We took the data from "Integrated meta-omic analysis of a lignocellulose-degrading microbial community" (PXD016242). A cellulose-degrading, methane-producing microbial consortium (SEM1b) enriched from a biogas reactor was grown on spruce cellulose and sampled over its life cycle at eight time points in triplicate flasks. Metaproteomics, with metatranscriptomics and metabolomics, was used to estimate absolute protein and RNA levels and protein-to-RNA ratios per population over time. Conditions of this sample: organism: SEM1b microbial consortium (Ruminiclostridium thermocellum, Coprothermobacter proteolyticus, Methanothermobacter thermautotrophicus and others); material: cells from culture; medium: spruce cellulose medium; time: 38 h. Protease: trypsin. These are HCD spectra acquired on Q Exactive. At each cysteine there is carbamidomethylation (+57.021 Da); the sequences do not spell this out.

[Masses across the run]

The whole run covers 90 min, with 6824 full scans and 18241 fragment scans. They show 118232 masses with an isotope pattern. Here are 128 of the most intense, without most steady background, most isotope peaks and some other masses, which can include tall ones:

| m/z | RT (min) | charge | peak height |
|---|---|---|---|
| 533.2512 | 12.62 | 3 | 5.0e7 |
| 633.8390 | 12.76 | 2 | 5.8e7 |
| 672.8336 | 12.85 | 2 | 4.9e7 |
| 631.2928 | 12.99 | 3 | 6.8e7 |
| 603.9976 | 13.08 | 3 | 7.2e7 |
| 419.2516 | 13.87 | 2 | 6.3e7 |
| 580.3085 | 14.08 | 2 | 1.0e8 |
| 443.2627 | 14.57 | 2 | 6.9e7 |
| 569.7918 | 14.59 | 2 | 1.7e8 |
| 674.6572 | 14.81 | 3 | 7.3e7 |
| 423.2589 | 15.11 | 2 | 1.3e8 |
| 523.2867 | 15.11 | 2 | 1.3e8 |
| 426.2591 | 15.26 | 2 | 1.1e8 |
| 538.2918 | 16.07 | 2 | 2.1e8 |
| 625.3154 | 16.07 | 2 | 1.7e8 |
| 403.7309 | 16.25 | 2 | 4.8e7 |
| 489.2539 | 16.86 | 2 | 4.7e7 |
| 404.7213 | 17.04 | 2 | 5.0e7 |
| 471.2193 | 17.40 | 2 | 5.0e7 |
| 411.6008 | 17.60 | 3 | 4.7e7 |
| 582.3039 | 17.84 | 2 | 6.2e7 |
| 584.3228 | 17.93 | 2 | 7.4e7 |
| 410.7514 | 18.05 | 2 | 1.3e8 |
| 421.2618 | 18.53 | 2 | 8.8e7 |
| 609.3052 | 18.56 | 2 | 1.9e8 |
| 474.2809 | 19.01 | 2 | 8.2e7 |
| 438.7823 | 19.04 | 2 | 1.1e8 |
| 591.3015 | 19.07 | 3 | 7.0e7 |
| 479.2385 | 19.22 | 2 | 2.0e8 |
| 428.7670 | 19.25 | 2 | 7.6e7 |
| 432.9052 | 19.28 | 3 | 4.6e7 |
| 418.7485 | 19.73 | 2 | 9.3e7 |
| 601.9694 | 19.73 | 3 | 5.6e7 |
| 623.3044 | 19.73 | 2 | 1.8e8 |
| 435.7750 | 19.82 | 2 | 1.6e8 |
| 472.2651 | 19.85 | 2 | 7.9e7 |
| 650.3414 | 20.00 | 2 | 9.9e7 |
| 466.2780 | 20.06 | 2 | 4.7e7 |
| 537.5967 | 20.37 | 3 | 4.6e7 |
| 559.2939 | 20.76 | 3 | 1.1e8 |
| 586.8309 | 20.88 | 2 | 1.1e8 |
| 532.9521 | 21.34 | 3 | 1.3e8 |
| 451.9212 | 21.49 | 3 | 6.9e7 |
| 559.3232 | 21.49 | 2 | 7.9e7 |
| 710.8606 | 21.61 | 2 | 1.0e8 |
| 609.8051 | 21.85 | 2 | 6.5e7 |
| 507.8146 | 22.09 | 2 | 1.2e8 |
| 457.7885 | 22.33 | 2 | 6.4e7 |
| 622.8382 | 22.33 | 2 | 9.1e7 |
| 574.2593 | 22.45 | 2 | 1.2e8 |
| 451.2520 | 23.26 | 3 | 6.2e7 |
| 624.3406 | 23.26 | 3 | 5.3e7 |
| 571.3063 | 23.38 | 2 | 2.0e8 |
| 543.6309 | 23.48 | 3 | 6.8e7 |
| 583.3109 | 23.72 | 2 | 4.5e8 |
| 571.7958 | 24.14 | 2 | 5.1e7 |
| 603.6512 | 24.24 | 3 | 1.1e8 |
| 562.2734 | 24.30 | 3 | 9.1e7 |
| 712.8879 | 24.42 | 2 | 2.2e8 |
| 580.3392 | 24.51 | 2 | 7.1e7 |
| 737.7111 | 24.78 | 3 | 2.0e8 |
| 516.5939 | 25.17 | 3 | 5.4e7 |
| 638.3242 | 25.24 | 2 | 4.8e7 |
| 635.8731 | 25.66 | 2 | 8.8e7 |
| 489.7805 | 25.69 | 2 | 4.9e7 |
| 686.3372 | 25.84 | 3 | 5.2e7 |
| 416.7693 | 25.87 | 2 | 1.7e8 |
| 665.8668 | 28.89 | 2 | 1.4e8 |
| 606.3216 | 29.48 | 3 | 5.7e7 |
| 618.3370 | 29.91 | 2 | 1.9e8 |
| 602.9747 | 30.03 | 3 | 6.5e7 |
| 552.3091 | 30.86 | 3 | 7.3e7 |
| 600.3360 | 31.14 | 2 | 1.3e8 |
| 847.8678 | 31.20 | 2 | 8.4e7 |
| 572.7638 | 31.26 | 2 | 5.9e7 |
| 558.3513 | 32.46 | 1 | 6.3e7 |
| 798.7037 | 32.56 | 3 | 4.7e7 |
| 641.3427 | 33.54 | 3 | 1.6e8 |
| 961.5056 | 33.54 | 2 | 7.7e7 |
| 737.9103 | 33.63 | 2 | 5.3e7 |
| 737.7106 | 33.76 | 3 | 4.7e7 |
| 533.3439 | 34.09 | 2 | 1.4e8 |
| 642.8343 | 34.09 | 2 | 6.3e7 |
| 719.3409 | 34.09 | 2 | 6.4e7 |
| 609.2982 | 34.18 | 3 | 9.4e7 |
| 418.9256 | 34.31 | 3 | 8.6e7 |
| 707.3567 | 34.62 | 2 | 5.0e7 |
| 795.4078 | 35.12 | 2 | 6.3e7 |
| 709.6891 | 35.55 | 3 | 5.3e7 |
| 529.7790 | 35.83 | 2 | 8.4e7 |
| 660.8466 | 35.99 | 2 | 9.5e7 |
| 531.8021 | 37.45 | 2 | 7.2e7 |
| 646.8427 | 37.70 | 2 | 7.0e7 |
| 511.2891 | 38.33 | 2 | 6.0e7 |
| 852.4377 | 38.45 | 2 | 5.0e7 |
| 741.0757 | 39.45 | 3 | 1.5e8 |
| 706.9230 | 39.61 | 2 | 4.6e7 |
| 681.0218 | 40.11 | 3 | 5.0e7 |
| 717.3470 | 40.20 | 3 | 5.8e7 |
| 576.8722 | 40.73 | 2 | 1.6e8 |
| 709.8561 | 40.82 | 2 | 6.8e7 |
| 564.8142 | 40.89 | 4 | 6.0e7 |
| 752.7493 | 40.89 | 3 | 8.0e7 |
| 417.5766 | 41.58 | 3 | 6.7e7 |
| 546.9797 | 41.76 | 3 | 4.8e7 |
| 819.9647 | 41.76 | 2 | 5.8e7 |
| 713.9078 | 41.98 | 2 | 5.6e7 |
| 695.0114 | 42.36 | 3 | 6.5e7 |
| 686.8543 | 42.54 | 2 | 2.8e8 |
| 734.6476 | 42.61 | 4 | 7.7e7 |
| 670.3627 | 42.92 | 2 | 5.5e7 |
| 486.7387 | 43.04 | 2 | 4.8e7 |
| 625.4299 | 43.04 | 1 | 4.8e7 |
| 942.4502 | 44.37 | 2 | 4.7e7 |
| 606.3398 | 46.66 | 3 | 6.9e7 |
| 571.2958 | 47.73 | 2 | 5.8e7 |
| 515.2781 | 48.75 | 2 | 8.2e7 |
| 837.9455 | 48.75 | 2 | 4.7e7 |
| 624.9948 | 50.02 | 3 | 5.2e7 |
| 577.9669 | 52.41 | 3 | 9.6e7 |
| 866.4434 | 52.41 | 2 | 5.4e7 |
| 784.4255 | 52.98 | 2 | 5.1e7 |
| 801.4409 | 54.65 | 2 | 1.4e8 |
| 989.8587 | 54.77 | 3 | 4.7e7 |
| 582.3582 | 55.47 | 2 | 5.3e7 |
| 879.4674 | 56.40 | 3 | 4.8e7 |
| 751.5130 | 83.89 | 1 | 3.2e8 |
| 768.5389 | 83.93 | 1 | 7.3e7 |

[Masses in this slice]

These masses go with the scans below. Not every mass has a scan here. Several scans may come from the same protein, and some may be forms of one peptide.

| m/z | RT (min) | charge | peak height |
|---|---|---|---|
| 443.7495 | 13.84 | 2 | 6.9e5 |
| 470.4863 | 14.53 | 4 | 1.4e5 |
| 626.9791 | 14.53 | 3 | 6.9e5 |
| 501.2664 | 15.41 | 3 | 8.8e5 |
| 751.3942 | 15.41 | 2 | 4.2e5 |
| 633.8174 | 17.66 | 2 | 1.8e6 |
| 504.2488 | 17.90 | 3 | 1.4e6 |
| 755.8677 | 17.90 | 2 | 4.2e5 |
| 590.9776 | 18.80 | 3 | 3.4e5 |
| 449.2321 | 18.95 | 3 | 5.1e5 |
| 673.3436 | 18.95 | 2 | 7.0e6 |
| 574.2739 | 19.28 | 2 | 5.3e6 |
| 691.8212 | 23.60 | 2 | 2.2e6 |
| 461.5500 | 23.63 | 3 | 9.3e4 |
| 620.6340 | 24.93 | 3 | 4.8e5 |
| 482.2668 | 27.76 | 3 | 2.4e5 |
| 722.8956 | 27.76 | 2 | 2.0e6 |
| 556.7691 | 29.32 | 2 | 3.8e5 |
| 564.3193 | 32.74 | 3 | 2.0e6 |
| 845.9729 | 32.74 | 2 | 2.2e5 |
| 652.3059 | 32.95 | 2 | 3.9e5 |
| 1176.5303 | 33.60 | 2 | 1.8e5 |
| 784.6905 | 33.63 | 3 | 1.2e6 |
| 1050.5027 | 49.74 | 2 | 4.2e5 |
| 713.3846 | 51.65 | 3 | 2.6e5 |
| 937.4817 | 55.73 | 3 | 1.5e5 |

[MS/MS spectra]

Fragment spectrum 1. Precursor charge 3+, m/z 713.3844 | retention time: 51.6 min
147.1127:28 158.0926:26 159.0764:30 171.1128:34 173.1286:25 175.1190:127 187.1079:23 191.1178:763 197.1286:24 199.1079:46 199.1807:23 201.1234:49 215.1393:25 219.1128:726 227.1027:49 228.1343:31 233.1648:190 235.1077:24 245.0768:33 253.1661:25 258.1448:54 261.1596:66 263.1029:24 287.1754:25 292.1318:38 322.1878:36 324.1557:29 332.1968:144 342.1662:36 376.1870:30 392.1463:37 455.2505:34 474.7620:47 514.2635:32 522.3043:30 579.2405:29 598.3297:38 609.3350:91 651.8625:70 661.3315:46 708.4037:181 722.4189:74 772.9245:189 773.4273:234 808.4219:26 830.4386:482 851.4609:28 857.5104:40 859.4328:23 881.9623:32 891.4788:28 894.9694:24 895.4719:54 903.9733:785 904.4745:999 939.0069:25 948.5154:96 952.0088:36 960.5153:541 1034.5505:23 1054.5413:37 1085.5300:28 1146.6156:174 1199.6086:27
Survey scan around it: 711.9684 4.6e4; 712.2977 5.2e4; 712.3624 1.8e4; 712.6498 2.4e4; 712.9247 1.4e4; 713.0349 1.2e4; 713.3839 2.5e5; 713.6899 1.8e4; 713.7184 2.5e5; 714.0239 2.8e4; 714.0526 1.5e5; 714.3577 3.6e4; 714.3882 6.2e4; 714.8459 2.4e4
Candidate: AFLFDELRPTPELSFTVR, probability 99%
Marked peaks: y1 +R (175.1190); y4 +FTV (522.3043); y5 +S (609.3350); y6 +L (722.4189); y7 +E (851.4609); y8 +P (948.5154); y8++ (474.7620); y10 +PT (1146.6156); y11++ +R (651.8625); y12++ +L (708.4037); y13++ +E (772.9245); y14++ +D (830.4386); y15++ +F (903.9733); y16++ +L (960.5153); b2 +AF (219.1128); b3 +L (332.1968); y1-NH3 (158.0926); y15-H2O++ (894.9694); y16-NH3++ (952.0088); a2 (191.1178); internal PT-CO (171.1128); internal LS-CO (173.1286); internal PT (199.1079); internal LS (201.1234); internal PE (227.1027); internal FL-CO (233.1648); internal SF (235.1077); internal DE (245.0768); internal FL (261.1596); internal FD (263.1029); internal LFD (376.1870); internal FDE (392.1463); internal DELR (514.2635); y13++ M+1 (773.4273); y15++ M+1 (904.4745)

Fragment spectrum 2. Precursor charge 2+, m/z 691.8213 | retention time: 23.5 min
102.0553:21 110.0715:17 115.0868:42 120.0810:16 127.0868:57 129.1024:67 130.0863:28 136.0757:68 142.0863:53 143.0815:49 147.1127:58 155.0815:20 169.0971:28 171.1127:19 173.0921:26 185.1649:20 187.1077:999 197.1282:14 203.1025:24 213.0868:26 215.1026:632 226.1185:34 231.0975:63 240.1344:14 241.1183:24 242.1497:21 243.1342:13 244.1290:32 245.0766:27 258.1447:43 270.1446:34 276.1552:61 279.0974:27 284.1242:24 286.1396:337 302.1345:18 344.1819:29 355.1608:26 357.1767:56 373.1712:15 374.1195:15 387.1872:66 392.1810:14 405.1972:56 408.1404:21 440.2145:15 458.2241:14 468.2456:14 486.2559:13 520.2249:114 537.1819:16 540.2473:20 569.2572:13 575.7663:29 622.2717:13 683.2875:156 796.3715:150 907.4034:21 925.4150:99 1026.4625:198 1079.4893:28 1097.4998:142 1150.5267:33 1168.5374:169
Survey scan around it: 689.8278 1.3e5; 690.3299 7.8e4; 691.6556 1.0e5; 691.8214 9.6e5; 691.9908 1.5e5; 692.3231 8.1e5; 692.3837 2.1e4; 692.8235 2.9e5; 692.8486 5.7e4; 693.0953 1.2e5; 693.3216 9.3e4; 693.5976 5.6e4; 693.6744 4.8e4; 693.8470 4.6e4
Candidate: DVAATEIYDEEK, probability 99%
Marked peaks: y1 +K (147.1127); y2 +E (276.1552); y3 +E (405.1972); y4 +D (520.2249); y5 +Y (683.2875); y6 +I (796.3715); y7 +E (925.4150); y8 +T (1026.4625); y9 +A (1097.4998); y10 +A (1168.5374); b2 +DV (215.1026); b3 +A (286.1396); b4 +A (357.1767); b5 +T (458.2241); y1-H2O (129.1024); y1-NH3 (130.0863); y3-H2O (387.1872); y7-H2O (907.4034); y9-H2O (1079.4893); y9-H2O++ (540.2473); y10-H2O (1150.5267); y10-H2O++ (575.7663); b5-H2O (440.2145); b6-H2O (569.2572); a2 (187.1077); a3 (258.1447); internal AA-CO (115.0868); internal AA (143.0815); internal AT-H2O (155.0815); internal VA (171.1127); internal AT (173.0921); internal TE-CO (203.1025); internal TE-H2O (213.0868); internal AAT-H2O (226.1185); internal TE (231.0975); internal VAA (242.1497); internal EI (243.1342); internal AAT (244.1290); internal DE (245.0766); internal YD (279.0974); internal ATE-H2O (284.1242); internal ATE (302.1345); internal TEI (344.1819); internal AATE (373.1712); internal DEE (374.1195); internal IYD (392.1810); internal YDE (408.1404); internal YDEE (537.1819); Imm-E (102.0553); Imm-Y (136.0757)

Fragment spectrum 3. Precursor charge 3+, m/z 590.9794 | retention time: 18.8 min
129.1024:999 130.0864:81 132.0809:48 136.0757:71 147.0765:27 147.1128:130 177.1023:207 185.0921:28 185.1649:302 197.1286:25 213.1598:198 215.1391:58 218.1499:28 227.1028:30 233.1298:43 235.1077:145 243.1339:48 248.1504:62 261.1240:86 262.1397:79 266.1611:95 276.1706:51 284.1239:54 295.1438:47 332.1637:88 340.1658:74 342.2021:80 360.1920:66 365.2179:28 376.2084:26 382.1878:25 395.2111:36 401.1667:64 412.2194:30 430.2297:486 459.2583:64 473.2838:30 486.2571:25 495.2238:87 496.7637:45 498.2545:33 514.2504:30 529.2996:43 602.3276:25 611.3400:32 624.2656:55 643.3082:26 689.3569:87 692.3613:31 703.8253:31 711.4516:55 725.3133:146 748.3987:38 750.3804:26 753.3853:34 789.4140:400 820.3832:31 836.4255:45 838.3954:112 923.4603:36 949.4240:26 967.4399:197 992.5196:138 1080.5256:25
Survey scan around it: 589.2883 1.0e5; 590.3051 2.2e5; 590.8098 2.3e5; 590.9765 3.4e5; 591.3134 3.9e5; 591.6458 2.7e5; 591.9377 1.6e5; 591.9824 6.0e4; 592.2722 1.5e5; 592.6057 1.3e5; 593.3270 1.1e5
Candidate: HKPSSELPFHLSTYK, probability 90%
Marked peaks: y1 +K (147.1128); y4 +STY (498.2545); y5 +L (611.3400); y6 +H (748.3987); y8 +PF (992.5196); y8++ (496.7637); y13++ (753.3853); b2 +HK (266.1611); y1-H2O (129.1024); y1-NH3 (130.0864); y2-NH3++ (147.0765); b2-H2O (248.1504); Imm-Y (136.0757)

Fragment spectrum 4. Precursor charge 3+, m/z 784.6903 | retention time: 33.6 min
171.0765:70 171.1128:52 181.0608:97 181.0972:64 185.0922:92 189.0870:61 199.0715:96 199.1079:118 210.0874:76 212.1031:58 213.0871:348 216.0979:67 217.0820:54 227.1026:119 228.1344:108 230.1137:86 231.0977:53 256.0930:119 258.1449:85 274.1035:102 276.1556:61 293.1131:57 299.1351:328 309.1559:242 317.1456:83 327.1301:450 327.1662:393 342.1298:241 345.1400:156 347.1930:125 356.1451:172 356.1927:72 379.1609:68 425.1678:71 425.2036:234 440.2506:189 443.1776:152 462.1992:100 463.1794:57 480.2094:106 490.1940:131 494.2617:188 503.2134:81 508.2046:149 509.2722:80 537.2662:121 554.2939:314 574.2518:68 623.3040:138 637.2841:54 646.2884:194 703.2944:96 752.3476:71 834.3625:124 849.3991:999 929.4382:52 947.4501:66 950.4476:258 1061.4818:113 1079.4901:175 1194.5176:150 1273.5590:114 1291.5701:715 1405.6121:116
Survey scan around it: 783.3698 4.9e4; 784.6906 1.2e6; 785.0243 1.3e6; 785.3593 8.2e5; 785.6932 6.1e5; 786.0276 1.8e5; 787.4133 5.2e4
Candidate: ESGAYPTQLNPDETPEEFAEK, probability 99%
Marked peaks: y2 +EK (276.1556); y3 +A (347.1930); y4 +F (494.2617); y5 +E (623.3040); y6 +E (752.3476); y7 +P (849.3991); y7++ (425.2036); y8 +T (950.4476); y9 +E (1079.4901); y10 +D (1194.5176); y11 +P (1291.5701); y11++ (646.2884); y12 +N (1405.6121); b2 +ES (217.0820); b3 +G (274.1035); b4 +A (345.1400); b5 +Y (508.2046); b8 +PTQ (834.3625); b9 +L (947.4501); b10 +N (1061.4818); b12 +PD (1273.5590); y2-H2O (258.1449); y11-H2O++ (637.2841); b2-H2O (199.0715); b3-H2O (256.0930); b4-H2O (327.1301); b5-H2O (490.1940); b9-H2O (929.4382); a2 (189.0870); a4 (317.1456); a5 (480.2094); internal PT-CO (171.1128); internal PT-H2O (181.0972); internal PD-CO (185.0922); internal PT (199.1079); internal NP (212.1031); internal PD (213.0871); internal SGA (216.0979); internal PE (227.1026); internal LN (228.1344); internal TQ (230.1137); internal ET (231.0977); internal PTQ-H2O (309.1559); internal PTQ (327.1662); internal PDE (342.1298); internal PEE (356.1451); internal QLN (356.1927); internal SGAY (379.1609); internal PTQL (440.2506); internal PDET (443.1776); internal PEEF (503.2134); internal PTQLN (554.2939); internal PEEFA (574.2518); internal PEEFAE (703.2944)

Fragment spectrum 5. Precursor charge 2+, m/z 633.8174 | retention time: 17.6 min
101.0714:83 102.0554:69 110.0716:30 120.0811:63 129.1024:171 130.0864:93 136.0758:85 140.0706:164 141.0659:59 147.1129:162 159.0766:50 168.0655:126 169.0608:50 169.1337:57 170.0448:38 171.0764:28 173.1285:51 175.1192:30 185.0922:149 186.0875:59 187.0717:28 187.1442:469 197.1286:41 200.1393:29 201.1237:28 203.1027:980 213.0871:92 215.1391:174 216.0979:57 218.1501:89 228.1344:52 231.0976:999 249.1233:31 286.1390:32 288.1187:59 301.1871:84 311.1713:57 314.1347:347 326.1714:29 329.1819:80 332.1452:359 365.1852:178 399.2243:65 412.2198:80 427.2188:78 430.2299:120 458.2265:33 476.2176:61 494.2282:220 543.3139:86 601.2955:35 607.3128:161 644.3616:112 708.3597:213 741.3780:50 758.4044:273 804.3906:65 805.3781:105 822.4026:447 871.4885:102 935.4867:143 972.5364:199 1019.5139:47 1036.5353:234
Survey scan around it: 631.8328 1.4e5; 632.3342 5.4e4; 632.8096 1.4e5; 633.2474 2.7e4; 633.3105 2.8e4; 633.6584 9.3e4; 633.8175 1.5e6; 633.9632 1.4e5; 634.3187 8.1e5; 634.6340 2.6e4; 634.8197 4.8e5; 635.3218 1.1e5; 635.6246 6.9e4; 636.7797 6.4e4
Candidate: TETLNTIEM[Oxidation]AK, probability 99%
Marked peaks: y1 +K (147.1129); y2 +A (218.1501); y3 +M[Oxidation] (365.1852); y4 +E (494.2282); y5 +I (607.3128); y6 +T (708.3597); y7 +N (822.4026); y8 +L (935.4867); y9 +T (1036.5353); b2 +TE (231.0976); b3 +T (332.1452); y1-H2O (129.1024); y1-NH3 (130.0864); y2-H2O (200.1393); y2-NH3 (201.1237); y3-CH4SO (301.1871); y4-CH4SO (430.2299); y4-H2O (476.2176); y5-CH4SO (543.3139); y6-CH4SO (644.3616); y7-CH4SO (758.4044); y7-H2O (804.3906); y7-NH3 (805.3781); y8-CH4SO (871.4885); y9-CH4SO (972.5364); y9-NH3 (1019.5139); b2-H2O (213.0871); b3-H2O (314.1347); b4-H2O (427.2188); a2 (203.1027); internal TL-CO (187.1442); internal TL-H2O (197.1286); internal TL (215.1391); internal NT (216.0979); internal LN (228.1344); internal TLN-H2O (311.1713); internal TLN (329.1819); internal ETLN (458.2265); Imm-E (102.0554)

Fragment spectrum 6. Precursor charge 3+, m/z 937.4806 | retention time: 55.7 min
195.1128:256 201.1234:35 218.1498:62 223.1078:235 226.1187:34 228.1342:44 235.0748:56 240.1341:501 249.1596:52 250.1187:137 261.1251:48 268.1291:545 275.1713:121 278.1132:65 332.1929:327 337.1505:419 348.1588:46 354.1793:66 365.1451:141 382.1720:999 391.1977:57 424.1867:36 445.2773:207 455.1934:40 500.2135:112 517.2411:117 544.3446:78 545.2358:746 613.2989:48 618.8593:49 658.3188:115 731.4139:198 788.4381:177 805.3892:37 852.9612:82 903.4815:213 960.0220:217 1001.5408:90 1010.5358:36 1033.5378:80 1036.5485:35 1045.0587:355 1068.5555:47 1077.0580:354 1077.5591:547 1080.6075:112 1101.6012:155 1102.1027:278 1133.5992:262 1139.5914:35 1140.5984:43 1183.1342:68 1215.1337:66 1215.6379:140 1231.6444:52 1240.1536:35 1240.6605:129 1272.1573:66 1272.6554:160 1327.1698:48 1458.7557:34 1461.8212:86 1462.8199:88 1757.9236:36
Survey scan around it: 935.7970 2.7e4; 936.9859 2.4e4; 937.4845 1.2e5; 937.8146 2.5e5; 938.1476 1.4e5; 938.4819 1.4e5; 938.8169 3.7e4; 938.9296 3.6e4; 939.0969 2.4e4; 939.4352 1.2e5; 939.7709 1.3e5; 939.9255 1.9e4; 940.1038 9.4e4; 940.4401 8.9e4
Candidate: unidentified

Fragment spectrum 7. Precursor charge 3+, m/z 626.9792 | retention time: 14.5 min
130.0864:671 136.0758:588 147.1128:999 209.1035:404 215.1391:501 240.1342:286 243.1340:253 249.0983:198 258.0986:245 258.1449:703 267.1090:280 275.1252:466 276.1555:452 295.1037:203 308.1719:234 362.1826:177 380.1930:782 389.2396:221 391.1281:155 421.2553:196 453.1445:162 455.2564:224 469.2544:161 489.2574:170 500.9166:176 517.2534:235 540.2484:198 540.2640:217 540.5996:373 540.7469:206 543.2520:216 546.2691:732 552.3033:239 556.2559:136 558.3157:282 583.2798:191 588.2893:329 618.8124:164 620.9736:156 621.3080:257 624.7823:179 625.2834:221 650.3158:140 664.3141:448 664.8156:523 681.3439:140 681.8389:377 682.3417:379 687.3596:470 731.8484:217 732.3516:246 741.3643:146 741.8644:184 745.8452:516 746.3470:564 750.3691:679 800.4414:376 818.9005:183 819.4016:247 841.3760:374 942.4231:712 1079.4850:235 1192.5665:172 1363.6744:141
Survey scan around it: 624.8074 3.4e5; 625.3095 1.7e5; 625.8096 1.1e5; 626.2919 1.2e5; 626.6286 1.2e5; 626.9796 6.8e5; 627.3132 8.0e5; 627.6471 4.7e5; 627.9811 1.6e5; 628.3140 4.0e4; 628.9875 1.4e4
Candidate: IEHHGILHTCEYLEK, probability 99%
Marked peaks: y1 +K (147.1128); y2 +E (276.1555); y3 +L (389.2396); y4 +Y (552.3033); y5 +E (681.3439); y6 +C (841.3760); y7 +T (942.4231); y8 +H (1079.4850); y8++ (540.2484); y9 +L (1192.5665); y11++ +GI (681.8389); y12++ +H (750.3691); y13++ +H (818.9005); y13+++ (546.2691); b2 +IE (243.1340); b3 +H (380.1930); b4 +H (517.2534); b6 +GI (687.3596); b7 +L (800.4414); b8++ +H (469.2544); b11++ +TCE (664.3141); b12++ +Y (745.8452); y1-NH3 (130.0864); y2-H2O (258.1449); y12-H2O++ (741.3643); b3-H2O (362.1826); a2 (215.1391); a4 (489.2574); precursor-H2O+++ (620.9736); precursor-NH3+++ (621.3080); internal EH-H2O (249.0983); internal EH (267.1090); internal HH (275.1252); internal HGI (308.1719); internal TCE (391.1281); internal HGIL (421.2553); internal CEY (453.1445); Imm-Y (136.0758); y8++ M+1 (540.7469); b11++ M+1 (664.8156); y11++ M+1 (682.3417); y12-H2O++ M+1 (741.8644); b12++ M+1 (746.3470); y13++ M+1 (819.4016)

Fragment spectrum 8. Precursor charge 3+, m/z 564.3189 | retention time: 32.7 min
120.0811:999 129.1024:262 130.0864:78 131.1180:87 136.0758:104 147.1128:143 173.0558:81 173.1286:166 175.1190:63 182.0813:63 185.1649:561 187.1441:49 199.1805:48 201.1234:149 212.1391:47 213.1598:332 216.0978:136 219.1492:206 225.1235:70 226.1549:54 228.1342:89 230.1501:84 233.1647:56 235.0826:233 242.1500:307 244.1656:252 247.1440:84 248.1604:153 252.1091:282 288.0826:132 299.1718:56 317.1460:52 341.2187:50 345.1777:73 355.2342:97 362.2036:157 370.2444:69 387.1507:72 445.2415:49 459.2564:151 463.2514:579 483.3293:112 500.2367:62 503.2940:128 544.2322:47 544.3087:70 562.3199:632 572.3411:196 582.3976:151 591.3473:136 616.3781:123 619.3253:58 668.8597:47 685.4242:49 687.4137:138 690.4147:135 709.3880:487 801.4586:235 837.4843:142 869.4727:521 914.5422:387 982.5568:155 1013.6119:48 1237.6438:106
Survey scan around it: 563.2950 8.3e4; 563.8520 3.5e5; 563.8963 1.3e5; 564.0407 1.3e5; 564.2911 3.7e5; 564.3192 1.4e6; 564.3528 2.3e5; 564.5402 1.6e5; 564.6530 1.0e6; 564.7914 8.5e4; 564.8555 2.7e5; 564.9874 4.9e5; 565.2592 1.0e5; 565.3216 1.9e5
Candidate: KIQLVGDDLFVTNTK, probability 99%
Marked peaks: y1 +K (147.1128); y2 +T (248.1604); y3 +N (362.2036); y4 +T (463.2514); y5 +V (562.3199); y6 +F (709.3880); b3 +KIQ (370.2444); b4 +L (483.3293); b5 +V (582.3976); b8 +GDD (869.4727); b9 +L (982.5568); y1-H2O (129.1024); y1-NH3 (130.0864); y2-H2O (230.1501); y3-NH3 (345.1777); y4-H2O (445.2415); y5-H2O (544.3087); b4-H2O++ (233.1647); internal GD (173.0558); internal VT-CO (173.1286); internal LV-CO (185.1649); internal VT (201.1234); internal LV (213.1598); internal TN (216.0978); internal FV-CO (219.1492); internal IQ (242.1500); internal FV (247.1440); internal GDD (288.0826); internal TNT (317.1460); internal QLV (341.2187); internal IQL (355.2342); internal VGDD (387.1507); Imm-F (120.0811)

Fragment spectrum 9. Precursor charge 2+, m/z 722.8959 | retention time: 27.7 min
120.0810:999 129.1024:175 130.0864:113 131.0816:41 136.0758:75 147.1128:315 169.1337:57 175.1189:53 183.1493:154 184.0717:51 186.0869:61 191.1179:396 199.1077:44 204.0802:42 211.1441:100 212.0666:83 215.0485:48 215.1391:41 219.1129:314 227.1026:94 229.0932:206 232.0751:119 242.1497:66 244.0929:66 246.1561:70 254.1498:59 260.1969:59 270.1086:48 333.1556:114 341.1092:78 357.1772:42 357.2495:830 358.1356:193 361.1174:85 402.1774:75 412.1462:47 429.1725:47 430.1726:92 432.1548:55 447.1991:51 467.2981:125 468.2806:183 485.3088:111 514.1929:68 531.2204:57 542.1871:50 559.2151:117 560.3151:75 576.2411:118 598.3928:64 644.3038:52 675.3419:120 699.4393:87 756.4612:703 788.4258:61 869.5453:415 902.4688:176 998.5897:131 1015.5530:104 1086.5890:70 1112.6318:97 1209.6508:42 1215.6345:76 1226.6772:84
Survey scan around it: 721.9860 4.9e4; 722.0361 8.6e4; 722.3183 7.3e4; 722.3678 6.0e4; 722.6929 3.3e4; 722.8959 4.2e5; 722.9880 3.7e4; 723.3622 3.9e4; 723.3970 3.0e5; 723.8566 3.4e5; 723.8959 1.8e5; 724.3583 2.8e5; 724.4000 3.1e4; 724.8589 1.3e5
Candidate: FANNEIGTIQPIK, probability 99%
Marked peaks: y1 +K (147.1128); y2 +I (260.1969); y3 +P (357.2495); y4 +Q (485.3088); y5 +I (598.3928); y6 +T (699.4393); y7 +G (756.4612); y8 +I (869.5453); y9 +E (998.5897); y10 +N (1112.6318); y11 +N (1226.6772); b2 +FA (219.1129); b3 +N (333.1556); b4 +N (447.1991); b5 +E (576.2411); y1-H2O (129.1024); y1-NH3 (130.0864); y4-H2O (467.2981); y4-NH3 (468.2806); y11-NH3 (1209.6508); b4-NH3 (430.1726); b5-NH3 (559.2151); a2 (191.1179); internal PI-CO (183.1493); internal AN (186.0869); internal PI (211.1441); internal TI (215.1391); internal NN (229.0932); internal IQ (242.1497); internal NE (244.0929); internal NEI (357.1772); internal NNE (358.1356); internal ANNE (429.1725); Imm-F (120.0810)

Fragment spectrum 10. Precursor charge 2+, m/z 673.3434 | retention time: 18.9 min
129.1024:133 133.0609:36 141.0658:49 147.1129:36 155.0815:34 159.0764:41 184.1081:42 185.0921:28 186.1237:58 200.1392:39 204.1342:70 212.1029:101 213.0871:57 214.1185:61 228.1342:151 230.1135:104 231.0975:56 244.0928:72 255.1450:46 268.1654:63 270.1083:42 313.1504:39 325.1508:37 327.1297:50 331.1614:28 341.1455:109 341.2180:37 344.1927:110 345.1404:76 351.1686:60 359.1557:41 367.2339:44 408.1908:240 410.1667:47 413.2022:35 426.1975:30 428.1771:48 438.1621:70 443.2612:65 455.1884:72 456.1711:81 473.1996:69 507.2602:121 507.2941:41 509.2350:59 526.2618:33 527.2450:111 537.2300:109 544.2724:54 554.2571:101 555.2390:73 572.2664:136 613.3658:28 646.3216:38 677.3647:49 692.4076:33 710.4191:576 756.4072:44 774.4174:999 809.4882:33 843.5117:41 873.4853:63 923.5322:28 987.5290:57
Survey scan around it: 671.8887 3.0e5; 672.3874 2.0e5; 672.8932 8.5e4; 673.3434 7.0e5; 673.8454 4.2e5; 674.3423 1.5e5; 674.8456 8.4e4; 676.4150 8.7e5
Candidate: AGTENVPGIVGM[Oxidation]GK, probability 99%
Marked peaks: y1 +K (147.1129); y2 +G (204.1342); y3 +M[Oxidation] (351.1686); y4 +G (408.1908); y5 +V (507.2602); y7 +GI (677.3647); y8 +P (774.4174); y9 +V (873.4853); y10 +N (987.5290); b3 +AGT (230.1135); b4 +E (359.1557); b5 +N (473.1996); b6 +V (572.2664); y1-H2O (129.1024); y2-H2O (186.1237); y4-CH4SO (344.1927); y5-CH4SO (443.2612); y7-CH4SO (613.3658); y8-CH4SO (710.4191); y9-CH4SO (809.4882); y10-CH4SO (923.5322); b3-H2O (212.1029); b4-H2O (341.1455); b5-H2O (455.1884); b5-NH3 (456.1711); b6-H2O (554.2571); b6-NH3 (555.2390); a4 (331.1614); a6 (544.2724); internal GT-H2O (141.0658); internal PG (155.0815); internal GT (159.0764); internal TE-H2O (213.0871); internal NV (214.1185); internal TE (231.0975); internal EN (244.0928); internal PGI (268.1654); internal TEN-H2O (327.1297); internal TEN (345.1404); internal VPGI (367.2339)

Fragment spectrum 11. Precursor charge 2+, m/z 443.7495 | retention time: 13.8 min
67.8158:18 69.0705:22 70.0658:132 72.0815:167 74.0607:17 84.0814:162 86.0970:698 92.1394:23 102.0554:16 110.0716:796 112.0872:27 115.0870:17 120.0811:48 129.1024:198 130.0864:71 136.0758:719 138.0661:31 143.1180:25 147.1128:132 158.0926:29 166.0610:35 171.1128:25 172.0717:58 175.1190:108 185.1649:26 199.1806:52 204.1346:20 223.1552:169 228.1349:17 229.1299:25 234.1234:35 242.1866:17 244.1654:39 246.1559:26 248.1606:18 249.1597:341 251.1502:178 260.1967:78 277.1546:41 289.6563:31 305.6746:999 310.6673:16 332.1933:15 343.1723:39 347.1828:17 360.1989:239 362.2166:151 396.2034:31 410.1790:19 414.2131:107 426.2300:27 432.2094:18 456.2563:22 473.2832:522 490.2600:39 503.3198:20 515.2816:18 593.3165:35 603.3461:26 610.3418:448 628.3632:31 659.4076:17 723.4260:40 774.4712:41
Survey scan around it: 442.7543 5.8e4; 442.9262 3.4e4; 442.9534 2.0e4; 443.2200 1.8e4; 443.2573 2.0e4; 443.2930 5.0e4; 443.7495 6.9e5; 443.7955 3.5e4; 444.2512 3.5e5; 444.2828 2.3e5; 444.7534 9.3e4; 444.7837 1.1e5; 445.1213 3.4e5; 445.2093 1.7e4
Candidate: YLHINAR, probability 99%
Marked peaks: y1 +R (175.1190); y2 +A (246.1559); y3 +N (360.1989); y4 +I (473.2832); y5 +H (610.3418); y5++ (305.6746); y6 +L (723.4260); y6++ (362.2166); b2 +YL (277.1546); b3 +H (414.2131); y1-NH3 (158.0926); y2-NH3 (229.1299); y3-NH3 (343.1723); y4-NH3 (456.2563); y5-NH3 (593.3165); b3-H2O (396.2034); a2 (249.1597); internal LH-CO (223.1552); internal IN (228.1349); internal LH (251.1502); Imm-L/I (86.0970); Imm-H (110.0716); Imm-R-NH3 (112.0872); Imm-Y (136.0758)

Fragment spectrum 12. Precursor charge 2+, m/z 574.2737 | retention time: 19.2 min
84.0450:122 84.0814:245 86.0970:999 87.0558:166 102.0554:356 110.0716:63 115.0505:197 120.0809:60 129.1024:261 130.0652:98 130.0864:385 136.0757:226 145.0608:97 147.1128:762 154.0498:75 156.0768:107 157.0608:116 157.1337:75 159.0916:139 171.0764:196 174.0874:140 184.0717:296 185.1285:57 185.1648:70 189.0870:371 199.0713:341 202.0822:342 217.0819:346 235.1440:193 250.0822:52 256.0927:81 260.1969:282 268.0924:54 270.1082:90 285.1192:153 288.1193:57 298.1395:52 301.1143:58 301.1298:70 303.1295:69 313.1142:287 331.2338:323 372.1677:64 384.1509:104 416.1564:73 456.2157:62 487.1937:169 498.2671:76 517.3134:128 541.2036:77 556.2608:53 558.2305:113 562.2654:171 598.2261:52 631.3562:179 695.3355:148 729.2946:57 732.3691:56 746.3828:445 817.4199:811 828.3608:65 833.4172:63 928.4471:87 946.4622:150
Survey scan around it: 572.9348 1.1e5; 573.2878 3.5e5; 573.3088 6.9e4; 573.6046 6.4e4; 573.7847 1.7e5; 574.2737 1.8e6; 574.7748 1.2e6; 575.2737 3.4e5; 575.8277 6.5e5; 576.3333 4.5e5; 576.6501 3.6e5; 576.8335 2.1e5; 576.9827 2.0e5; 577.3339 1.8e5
Candidate: GGSEADNWALK, probability 99%
Marked peaks: y1 +K (147.1128); y2 +L (260.1969); y3 +A (331.2338); y4 +W (517.3134); y5 +N (631.3562); y6 +D (746.3828); y7 +A (817.4199); y8 +E (946.4622); b2 +GG (115.0505); b3 +S (202.0822); y1-H2O (129.1024); y1-NH3 (130.0864); y8-H2O (928.4471); b3-H2O (184.0717); b4-H2O (313.1142); b5-H2O (384.1509); a2 (87.0558); a3 (174.0874); internal GS (145.0608); internal AL-CO (157.1337); internal AL (185.1285); internal SE-CO (189.0870); internal SE-H2O (199.0713); internal SE (217.0819); internal SEA-H2O (270.1082); internal SEA (288.1193); internal ADN (301.1143); internal NW (301.1298); internal NWA (372.1677); internal DNW (416.1564); internal ADNW (487.1937); Imm-E-H2O (84.0450); Imm-K-NH3 (84.0814); Imm-L/I (86.0970); Imm-E (102.0554); Imm-W (159.0916)

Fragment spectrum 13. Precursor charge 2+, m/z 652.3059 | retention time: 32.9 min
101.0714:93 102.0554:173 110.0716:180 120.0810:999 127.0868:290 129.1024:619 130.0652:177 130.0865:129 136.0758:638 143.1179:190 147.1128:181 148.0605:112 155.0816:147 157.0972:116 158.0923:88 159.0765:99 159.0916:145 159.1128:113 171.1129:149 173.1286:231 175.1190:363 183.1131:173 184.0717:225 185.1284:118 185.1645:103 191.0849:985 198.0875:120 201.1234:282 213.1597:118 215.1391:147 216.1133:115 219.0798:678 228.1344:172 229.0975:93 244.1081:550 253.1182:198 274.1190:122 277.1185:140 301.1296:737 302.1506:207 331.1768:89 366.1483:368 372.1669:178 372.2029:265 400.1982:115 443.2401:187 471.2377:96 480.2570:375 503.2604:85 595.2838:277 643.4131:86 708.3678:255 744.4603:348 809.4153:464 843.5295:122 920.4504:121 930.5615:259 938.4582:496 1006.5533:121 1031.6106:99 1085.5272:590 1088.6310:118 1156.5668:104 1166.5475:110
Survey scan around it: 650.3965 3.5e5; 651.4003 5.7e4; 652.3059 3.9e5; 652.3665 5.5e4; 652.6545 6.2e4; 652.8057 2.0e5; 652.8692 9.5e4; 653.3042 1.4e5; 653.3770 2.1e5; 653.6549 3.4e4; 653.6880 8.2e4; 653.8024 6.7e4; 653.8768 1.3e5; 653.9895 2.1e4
Candidate: M[Oxidation]AFETLDFSAR, probability 99%
Marked peaks: y1 +R (175.1190); y4 +FSA (480.2570); y5 +D (595.2838); y6 +L (708.3678); y7 +T (809.4153); y8 +E (938.4582); y9 +F (1085.5272); y10 +A (1156.5668); b2 +M[Oxidation]A (219.0798); b3 +F (366.1483); y1-NH3 (158.0923); y8-H2O (920.4504); b2-CH4SO (155.0816); b3-CH4SO (302.1506); a2 (191.0849); Imm-E (102.0554); Imm-F (120.0810)

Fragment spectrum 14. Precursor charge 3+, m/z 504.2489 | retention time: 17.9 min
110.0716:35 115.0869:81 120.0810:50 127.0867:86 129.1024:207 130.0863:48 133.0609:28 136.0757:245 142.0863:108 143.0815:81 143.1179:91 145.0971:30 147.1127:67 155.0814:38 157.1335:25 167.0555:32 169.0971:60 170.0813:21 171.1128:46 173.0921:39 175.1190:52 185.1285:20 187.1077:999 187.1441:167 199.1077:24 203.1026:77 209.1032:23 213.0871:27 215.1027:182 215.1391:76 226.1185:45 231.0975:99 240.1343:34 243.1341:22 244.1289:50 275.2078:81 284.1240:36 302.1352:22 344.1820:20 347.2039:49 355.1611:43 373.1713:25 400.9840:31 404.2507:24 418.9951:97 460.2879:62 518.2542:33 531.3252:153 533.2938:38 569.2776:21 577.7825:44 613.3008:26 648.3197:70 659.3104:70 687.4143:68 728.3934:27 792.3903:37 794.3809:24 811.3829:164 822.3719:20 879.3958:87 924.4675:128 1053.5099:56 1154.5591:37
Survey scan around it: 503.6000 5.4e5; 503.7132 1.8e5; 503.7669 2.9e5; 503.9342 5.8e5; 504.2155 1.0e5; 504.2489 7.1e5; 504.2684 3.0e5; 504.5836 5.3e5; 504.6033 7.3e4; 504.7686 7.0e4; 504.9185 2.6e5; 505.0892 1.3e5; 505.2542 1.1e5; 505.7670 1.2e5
Relative to scan 2, the neutral mass is about 128.10 Da heavier. Shared peaks include scan 2's b2 and y1. Moved by the same mass: that scan's y2 to 404.2507 (y3 here), y3 to 533.2938 (y4 here), y4 to 648.3197 (y5 here), y5 to 811.3829 (y6 here), y6 to 924.4675 (y7 here).
Candidate: DVAATEIYDEEKK, probability 99%
Marked peaks: y1 +K (147.1127); y2 +K (275.2078); y3 +E (404.2507); y4 +E (533.2938); y5 +D (648.3197); y6 +Y (811.3829); y7 +I (924.4675); y8 +E (1053.5099); y9 +T (1154.5591); y9++ (577.7825); y10++ +A (613.3008); b2 +DV (215.1027); y1-H2O (129.1024); y1-NH3 (130.0863); y8-H2O++ (518.2542); a2 (187.1077); internal AA-CO (115.0869); internal AA (143.0815); internal VA-CO (143.1179); internal AT-CO (145.0971); internal AT-H2O (155.0814); internal VA (171.1128); internal AT (173.0921); internal TE-CO (203.1026); internal TE-H2O (213.0871); internal EI-CO (215.1391); internal AAT-H2O (226.1185); internal TE (231.0975); internal EI (243.1341); internal AAT (244.1289); internal ATE-H2O (284.1240); internal ATE (302.1352); internal TEI (344.1820); internal AATE (373.1713); Imm-Y (136.0757)

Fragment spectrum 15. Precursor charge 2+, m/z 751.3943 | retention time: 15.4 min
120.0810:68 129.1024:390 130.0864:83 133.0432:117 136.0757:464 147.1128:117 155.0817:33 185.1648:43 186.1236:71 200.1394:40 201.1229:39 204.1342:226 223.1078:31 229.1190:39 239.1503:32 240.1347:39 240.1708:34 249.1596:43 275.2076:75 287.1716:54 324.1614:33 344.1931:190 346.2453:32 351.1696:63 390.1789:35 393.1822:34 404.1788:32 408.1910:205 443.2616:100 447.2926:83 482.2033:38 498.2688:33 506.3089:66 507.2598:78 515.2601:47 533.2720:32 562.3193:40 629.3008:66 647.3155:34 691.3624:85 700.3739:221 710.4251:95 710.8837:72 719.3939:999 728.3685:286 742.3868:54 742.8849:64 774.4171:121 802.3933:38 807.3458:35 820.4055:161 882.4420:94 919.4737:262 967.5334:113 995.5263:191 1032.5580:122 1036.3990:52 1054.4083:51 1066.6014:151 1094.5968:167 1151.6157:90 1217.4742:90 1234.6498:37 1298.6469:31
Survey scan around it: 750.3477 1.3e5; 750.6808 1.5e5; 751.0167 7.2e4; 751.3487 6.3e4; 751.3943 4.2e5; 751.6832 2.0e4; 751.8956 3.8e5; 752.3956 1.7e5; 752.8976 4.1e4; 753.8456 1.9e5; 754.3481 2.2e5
Relative to scan 10, the neutral mass is about 156.10 Da heavier. Shared peaks include scan 10's y1, y2, y3, y4, y5 and y8. Moved by the same mass: scan 10's b4 to 515.2601 (b5 here), b5 to 629.3008 (b6 here), b6 to 728.3685 (b7 here).
Candidate: RAGTENVPGIVGM[Oxidation]GK, probability 99%
Marked peaks: y1 +K (147.1128); y2 +G (204.1342); y3 +M[Oxidation] (351.1696); y4 +G (408.1910); y5 +V (507.2598); y8 +PGI (774.4171); b5 (515.2601); b6 +N (629.3008); b7 +V (728.3685); b9 +PG (882.4420); b10 +I (995.5263); b10++ (498.2688); b11 +V (1094.5968); b12 +G (1151.6157); b13 +M[Oxidation] (1298.6469); y1-H2O (129.1024); y1-NH3 (130.0864); y2-H2O (186.1236); y3-CH4SO (287.1716); y4-CH4SO (344.1931); y4-H2O (390.1789); y5-CH4SO (443.2616); b13-CH4SO (1234.6498); a7 (700.3739); a10 (967.5334); a11 (1066.6014); precursor-CH4SO++ (719.3939); precursor-H2O++ (742.3868); precursor-NH3++ (742.8849)

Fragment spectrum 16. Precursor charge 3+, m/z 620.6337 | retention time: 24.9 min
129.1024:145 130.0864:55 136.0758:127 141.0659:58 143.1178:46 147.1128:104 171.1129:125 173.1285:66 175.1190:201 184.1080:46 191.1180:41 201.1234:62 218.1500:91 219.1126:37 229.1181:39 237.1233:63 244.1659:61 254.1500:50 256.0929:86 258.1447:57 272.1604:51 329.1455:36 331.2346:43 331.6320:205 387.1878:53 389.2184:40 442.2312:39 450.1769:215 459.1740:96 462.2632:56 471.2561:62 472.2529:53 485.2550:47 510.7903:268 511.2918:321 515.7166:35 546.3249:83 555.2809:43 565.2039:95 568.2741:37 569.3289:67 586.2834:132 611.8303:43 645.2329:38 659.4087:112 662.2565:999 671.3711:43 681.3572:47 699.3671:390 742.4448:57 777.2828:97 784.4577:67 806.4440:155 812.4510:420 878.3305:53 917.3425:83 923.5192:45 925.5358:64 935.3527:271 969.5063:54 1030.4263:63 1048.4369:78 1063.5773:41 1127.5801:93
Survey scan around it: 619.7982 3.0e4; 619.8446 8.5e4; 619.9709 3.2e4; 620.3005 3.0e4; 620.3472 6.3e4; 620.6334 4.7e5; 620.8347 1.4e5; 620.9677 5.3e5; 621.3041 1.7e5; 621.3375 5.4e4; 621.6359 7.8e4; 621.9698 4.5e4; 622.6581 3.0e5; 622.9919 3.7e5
Candidate: KENVDLIIGTDPDCDR, probability 99%
Marked peaks: y1 +R (175.1190); y3 +CD (450.1769); y4 +D (565.2039); y5 +P (662.2565); y5++ (331.6320); y6 +D (777.2828); y7 +T (878.3305); y8 +G (935.3527); y9 +I (1048.4369); b2 +KE (258.1447); b4 +NV (471.2561); b5 +D (586.2834); b6 +L (699.3671); b7 +I (812.4510); b8 +I (925.5358); y5-NH3 (645.2329); y8-H2O (917.3425); y8-H2O++ (459.1740); y9-H2O (1030.4263); y9-H2O++ (515.7166); b5-H2O (568.2741); b6-H2O (681.3572); a6 (671.3711); a7 (784.4577); internal IG-CO (143.1178); internal IG (171.1129); internal DL-CO (201.1234); internal DL (229.1181); internal IGT-H2O (254.1500); internal IGT (272.1604); internal NVD (329.1455); internal IGTD (387.1878); internal NVDL (442.2312)

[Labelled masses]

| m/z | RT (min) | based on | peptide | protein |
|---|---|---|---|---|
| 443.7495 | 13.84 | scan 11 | YLHINAR | Radical SAM domain protein (F4LTY7) |
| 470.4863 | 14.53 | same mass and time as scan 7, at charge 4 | IEHHGILHTCEYLEK | iscS |
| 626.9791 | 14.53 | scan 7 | IEHHGILHTCEYLEK | iscS |
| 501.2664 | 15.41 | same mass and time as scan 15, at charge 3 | RAGTENVPGIVGM[Oxidation]GK | iscS |
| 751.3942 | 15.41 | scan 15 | RAGTENVPGIVGM[Oxidation]GK | iscS |
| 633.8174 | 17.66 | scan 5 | TETLNTIEM[Oxidation]AK | eno |
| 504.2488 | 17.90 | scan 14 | DVAATEIYDEEKK | eno |
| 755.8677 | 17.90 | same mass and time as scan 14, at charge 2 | DVAATEIYDEEKK | eno |
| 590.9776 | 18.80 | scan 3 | HKPSSELPFHLSTYK | fucA |
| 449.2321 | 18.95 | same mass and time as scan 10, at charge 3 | AGTENVPGIVGM[Oxidation]GK | iscS |
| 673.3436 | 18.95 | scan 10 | AGTENVPGIVGM[Oxidation]GK | iscS |
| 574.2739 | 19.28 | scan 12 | GGSEADNWALK | iscS |
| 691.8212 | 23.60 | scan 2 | DVAATEIYDEEK | eno |
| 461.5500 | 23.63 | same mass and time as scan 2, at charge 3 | DVAATEIYDEEK | eno |
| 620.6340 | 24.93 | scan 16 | KENVDLIIGTDPDCDR | Phosphoglucomutase (A3DEW8) |
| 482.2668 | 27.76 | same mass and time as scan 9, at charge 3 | FANNEIGTIQPIK | iscS |
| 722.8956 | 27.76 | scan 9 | FANNEIGTIQPIK | iscS |
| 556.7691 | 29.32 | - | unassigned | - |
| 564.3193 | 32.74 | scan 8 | KIQLVGDDLFVTNTK | eno |
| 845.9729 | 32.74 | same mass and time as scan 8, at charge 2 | KIQLVGDDLFVTNTK | eno |
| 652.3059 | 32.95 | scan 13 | M[Oxidation]AFETLDFSAR | fucA |
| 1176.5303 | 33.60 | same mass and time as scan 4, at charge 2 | ESGAYPTQLNPDETPEEFAEK | Radical SAM domain protein (F4LTY7) |
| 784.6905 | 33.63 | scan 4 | ESGAYPTQLNPDETPEEFAEK | Radical SAM domain protein (F4LTY7) |
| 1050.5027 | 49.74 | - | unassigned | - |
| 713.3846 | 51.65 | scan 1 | AFLFDELRPTPELSFTVR | Phosphoglucomutase (A3DEW8) |
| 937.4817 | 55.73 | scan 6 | unassigned | - |

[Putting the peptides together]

- Scans 1 and 16: 2 peptides of Phosphoglucomutase (Cthe_1265, A3DEW8, Acetivibrio thermocellus). These scans cover residues 114-131 and 293-308 of its 578 residues.
- Scans 2, 5, 8 and 14: 4 peptides of Enolase (eno, A0A1H3A0H0, Tepidimicrobium xylanilyticum). These scans cover residues 242-254, 308-322 and 347-357 of its 430 residues.
- Scans 3 and 13: 2 peptides of L-fuculose phosphate aldolase FucA (fucA, L7VR51, Thermoclostridium stercorarium). These scans cover residues 71-85 and 173-183 of its 429 residues.
- Scans 4 and 11: 2 peptides of Radical SAM domain protein (TEPIRE1_2674, F4LTY7, Tepidanaerobacter acetatoxydans). These scans cover residues 338-344 and 406-426 of its 451 residues.
- Scans 7, 9, 10, 12 and 15: 5 peptides of Cysteine desulfurase IscS (iscS, A0A1H2SK07, Tepidimicrobium xylanilyticum). These scans cover residues 71-81, 99-113, 149-161 and 235-249 of its 392 residues.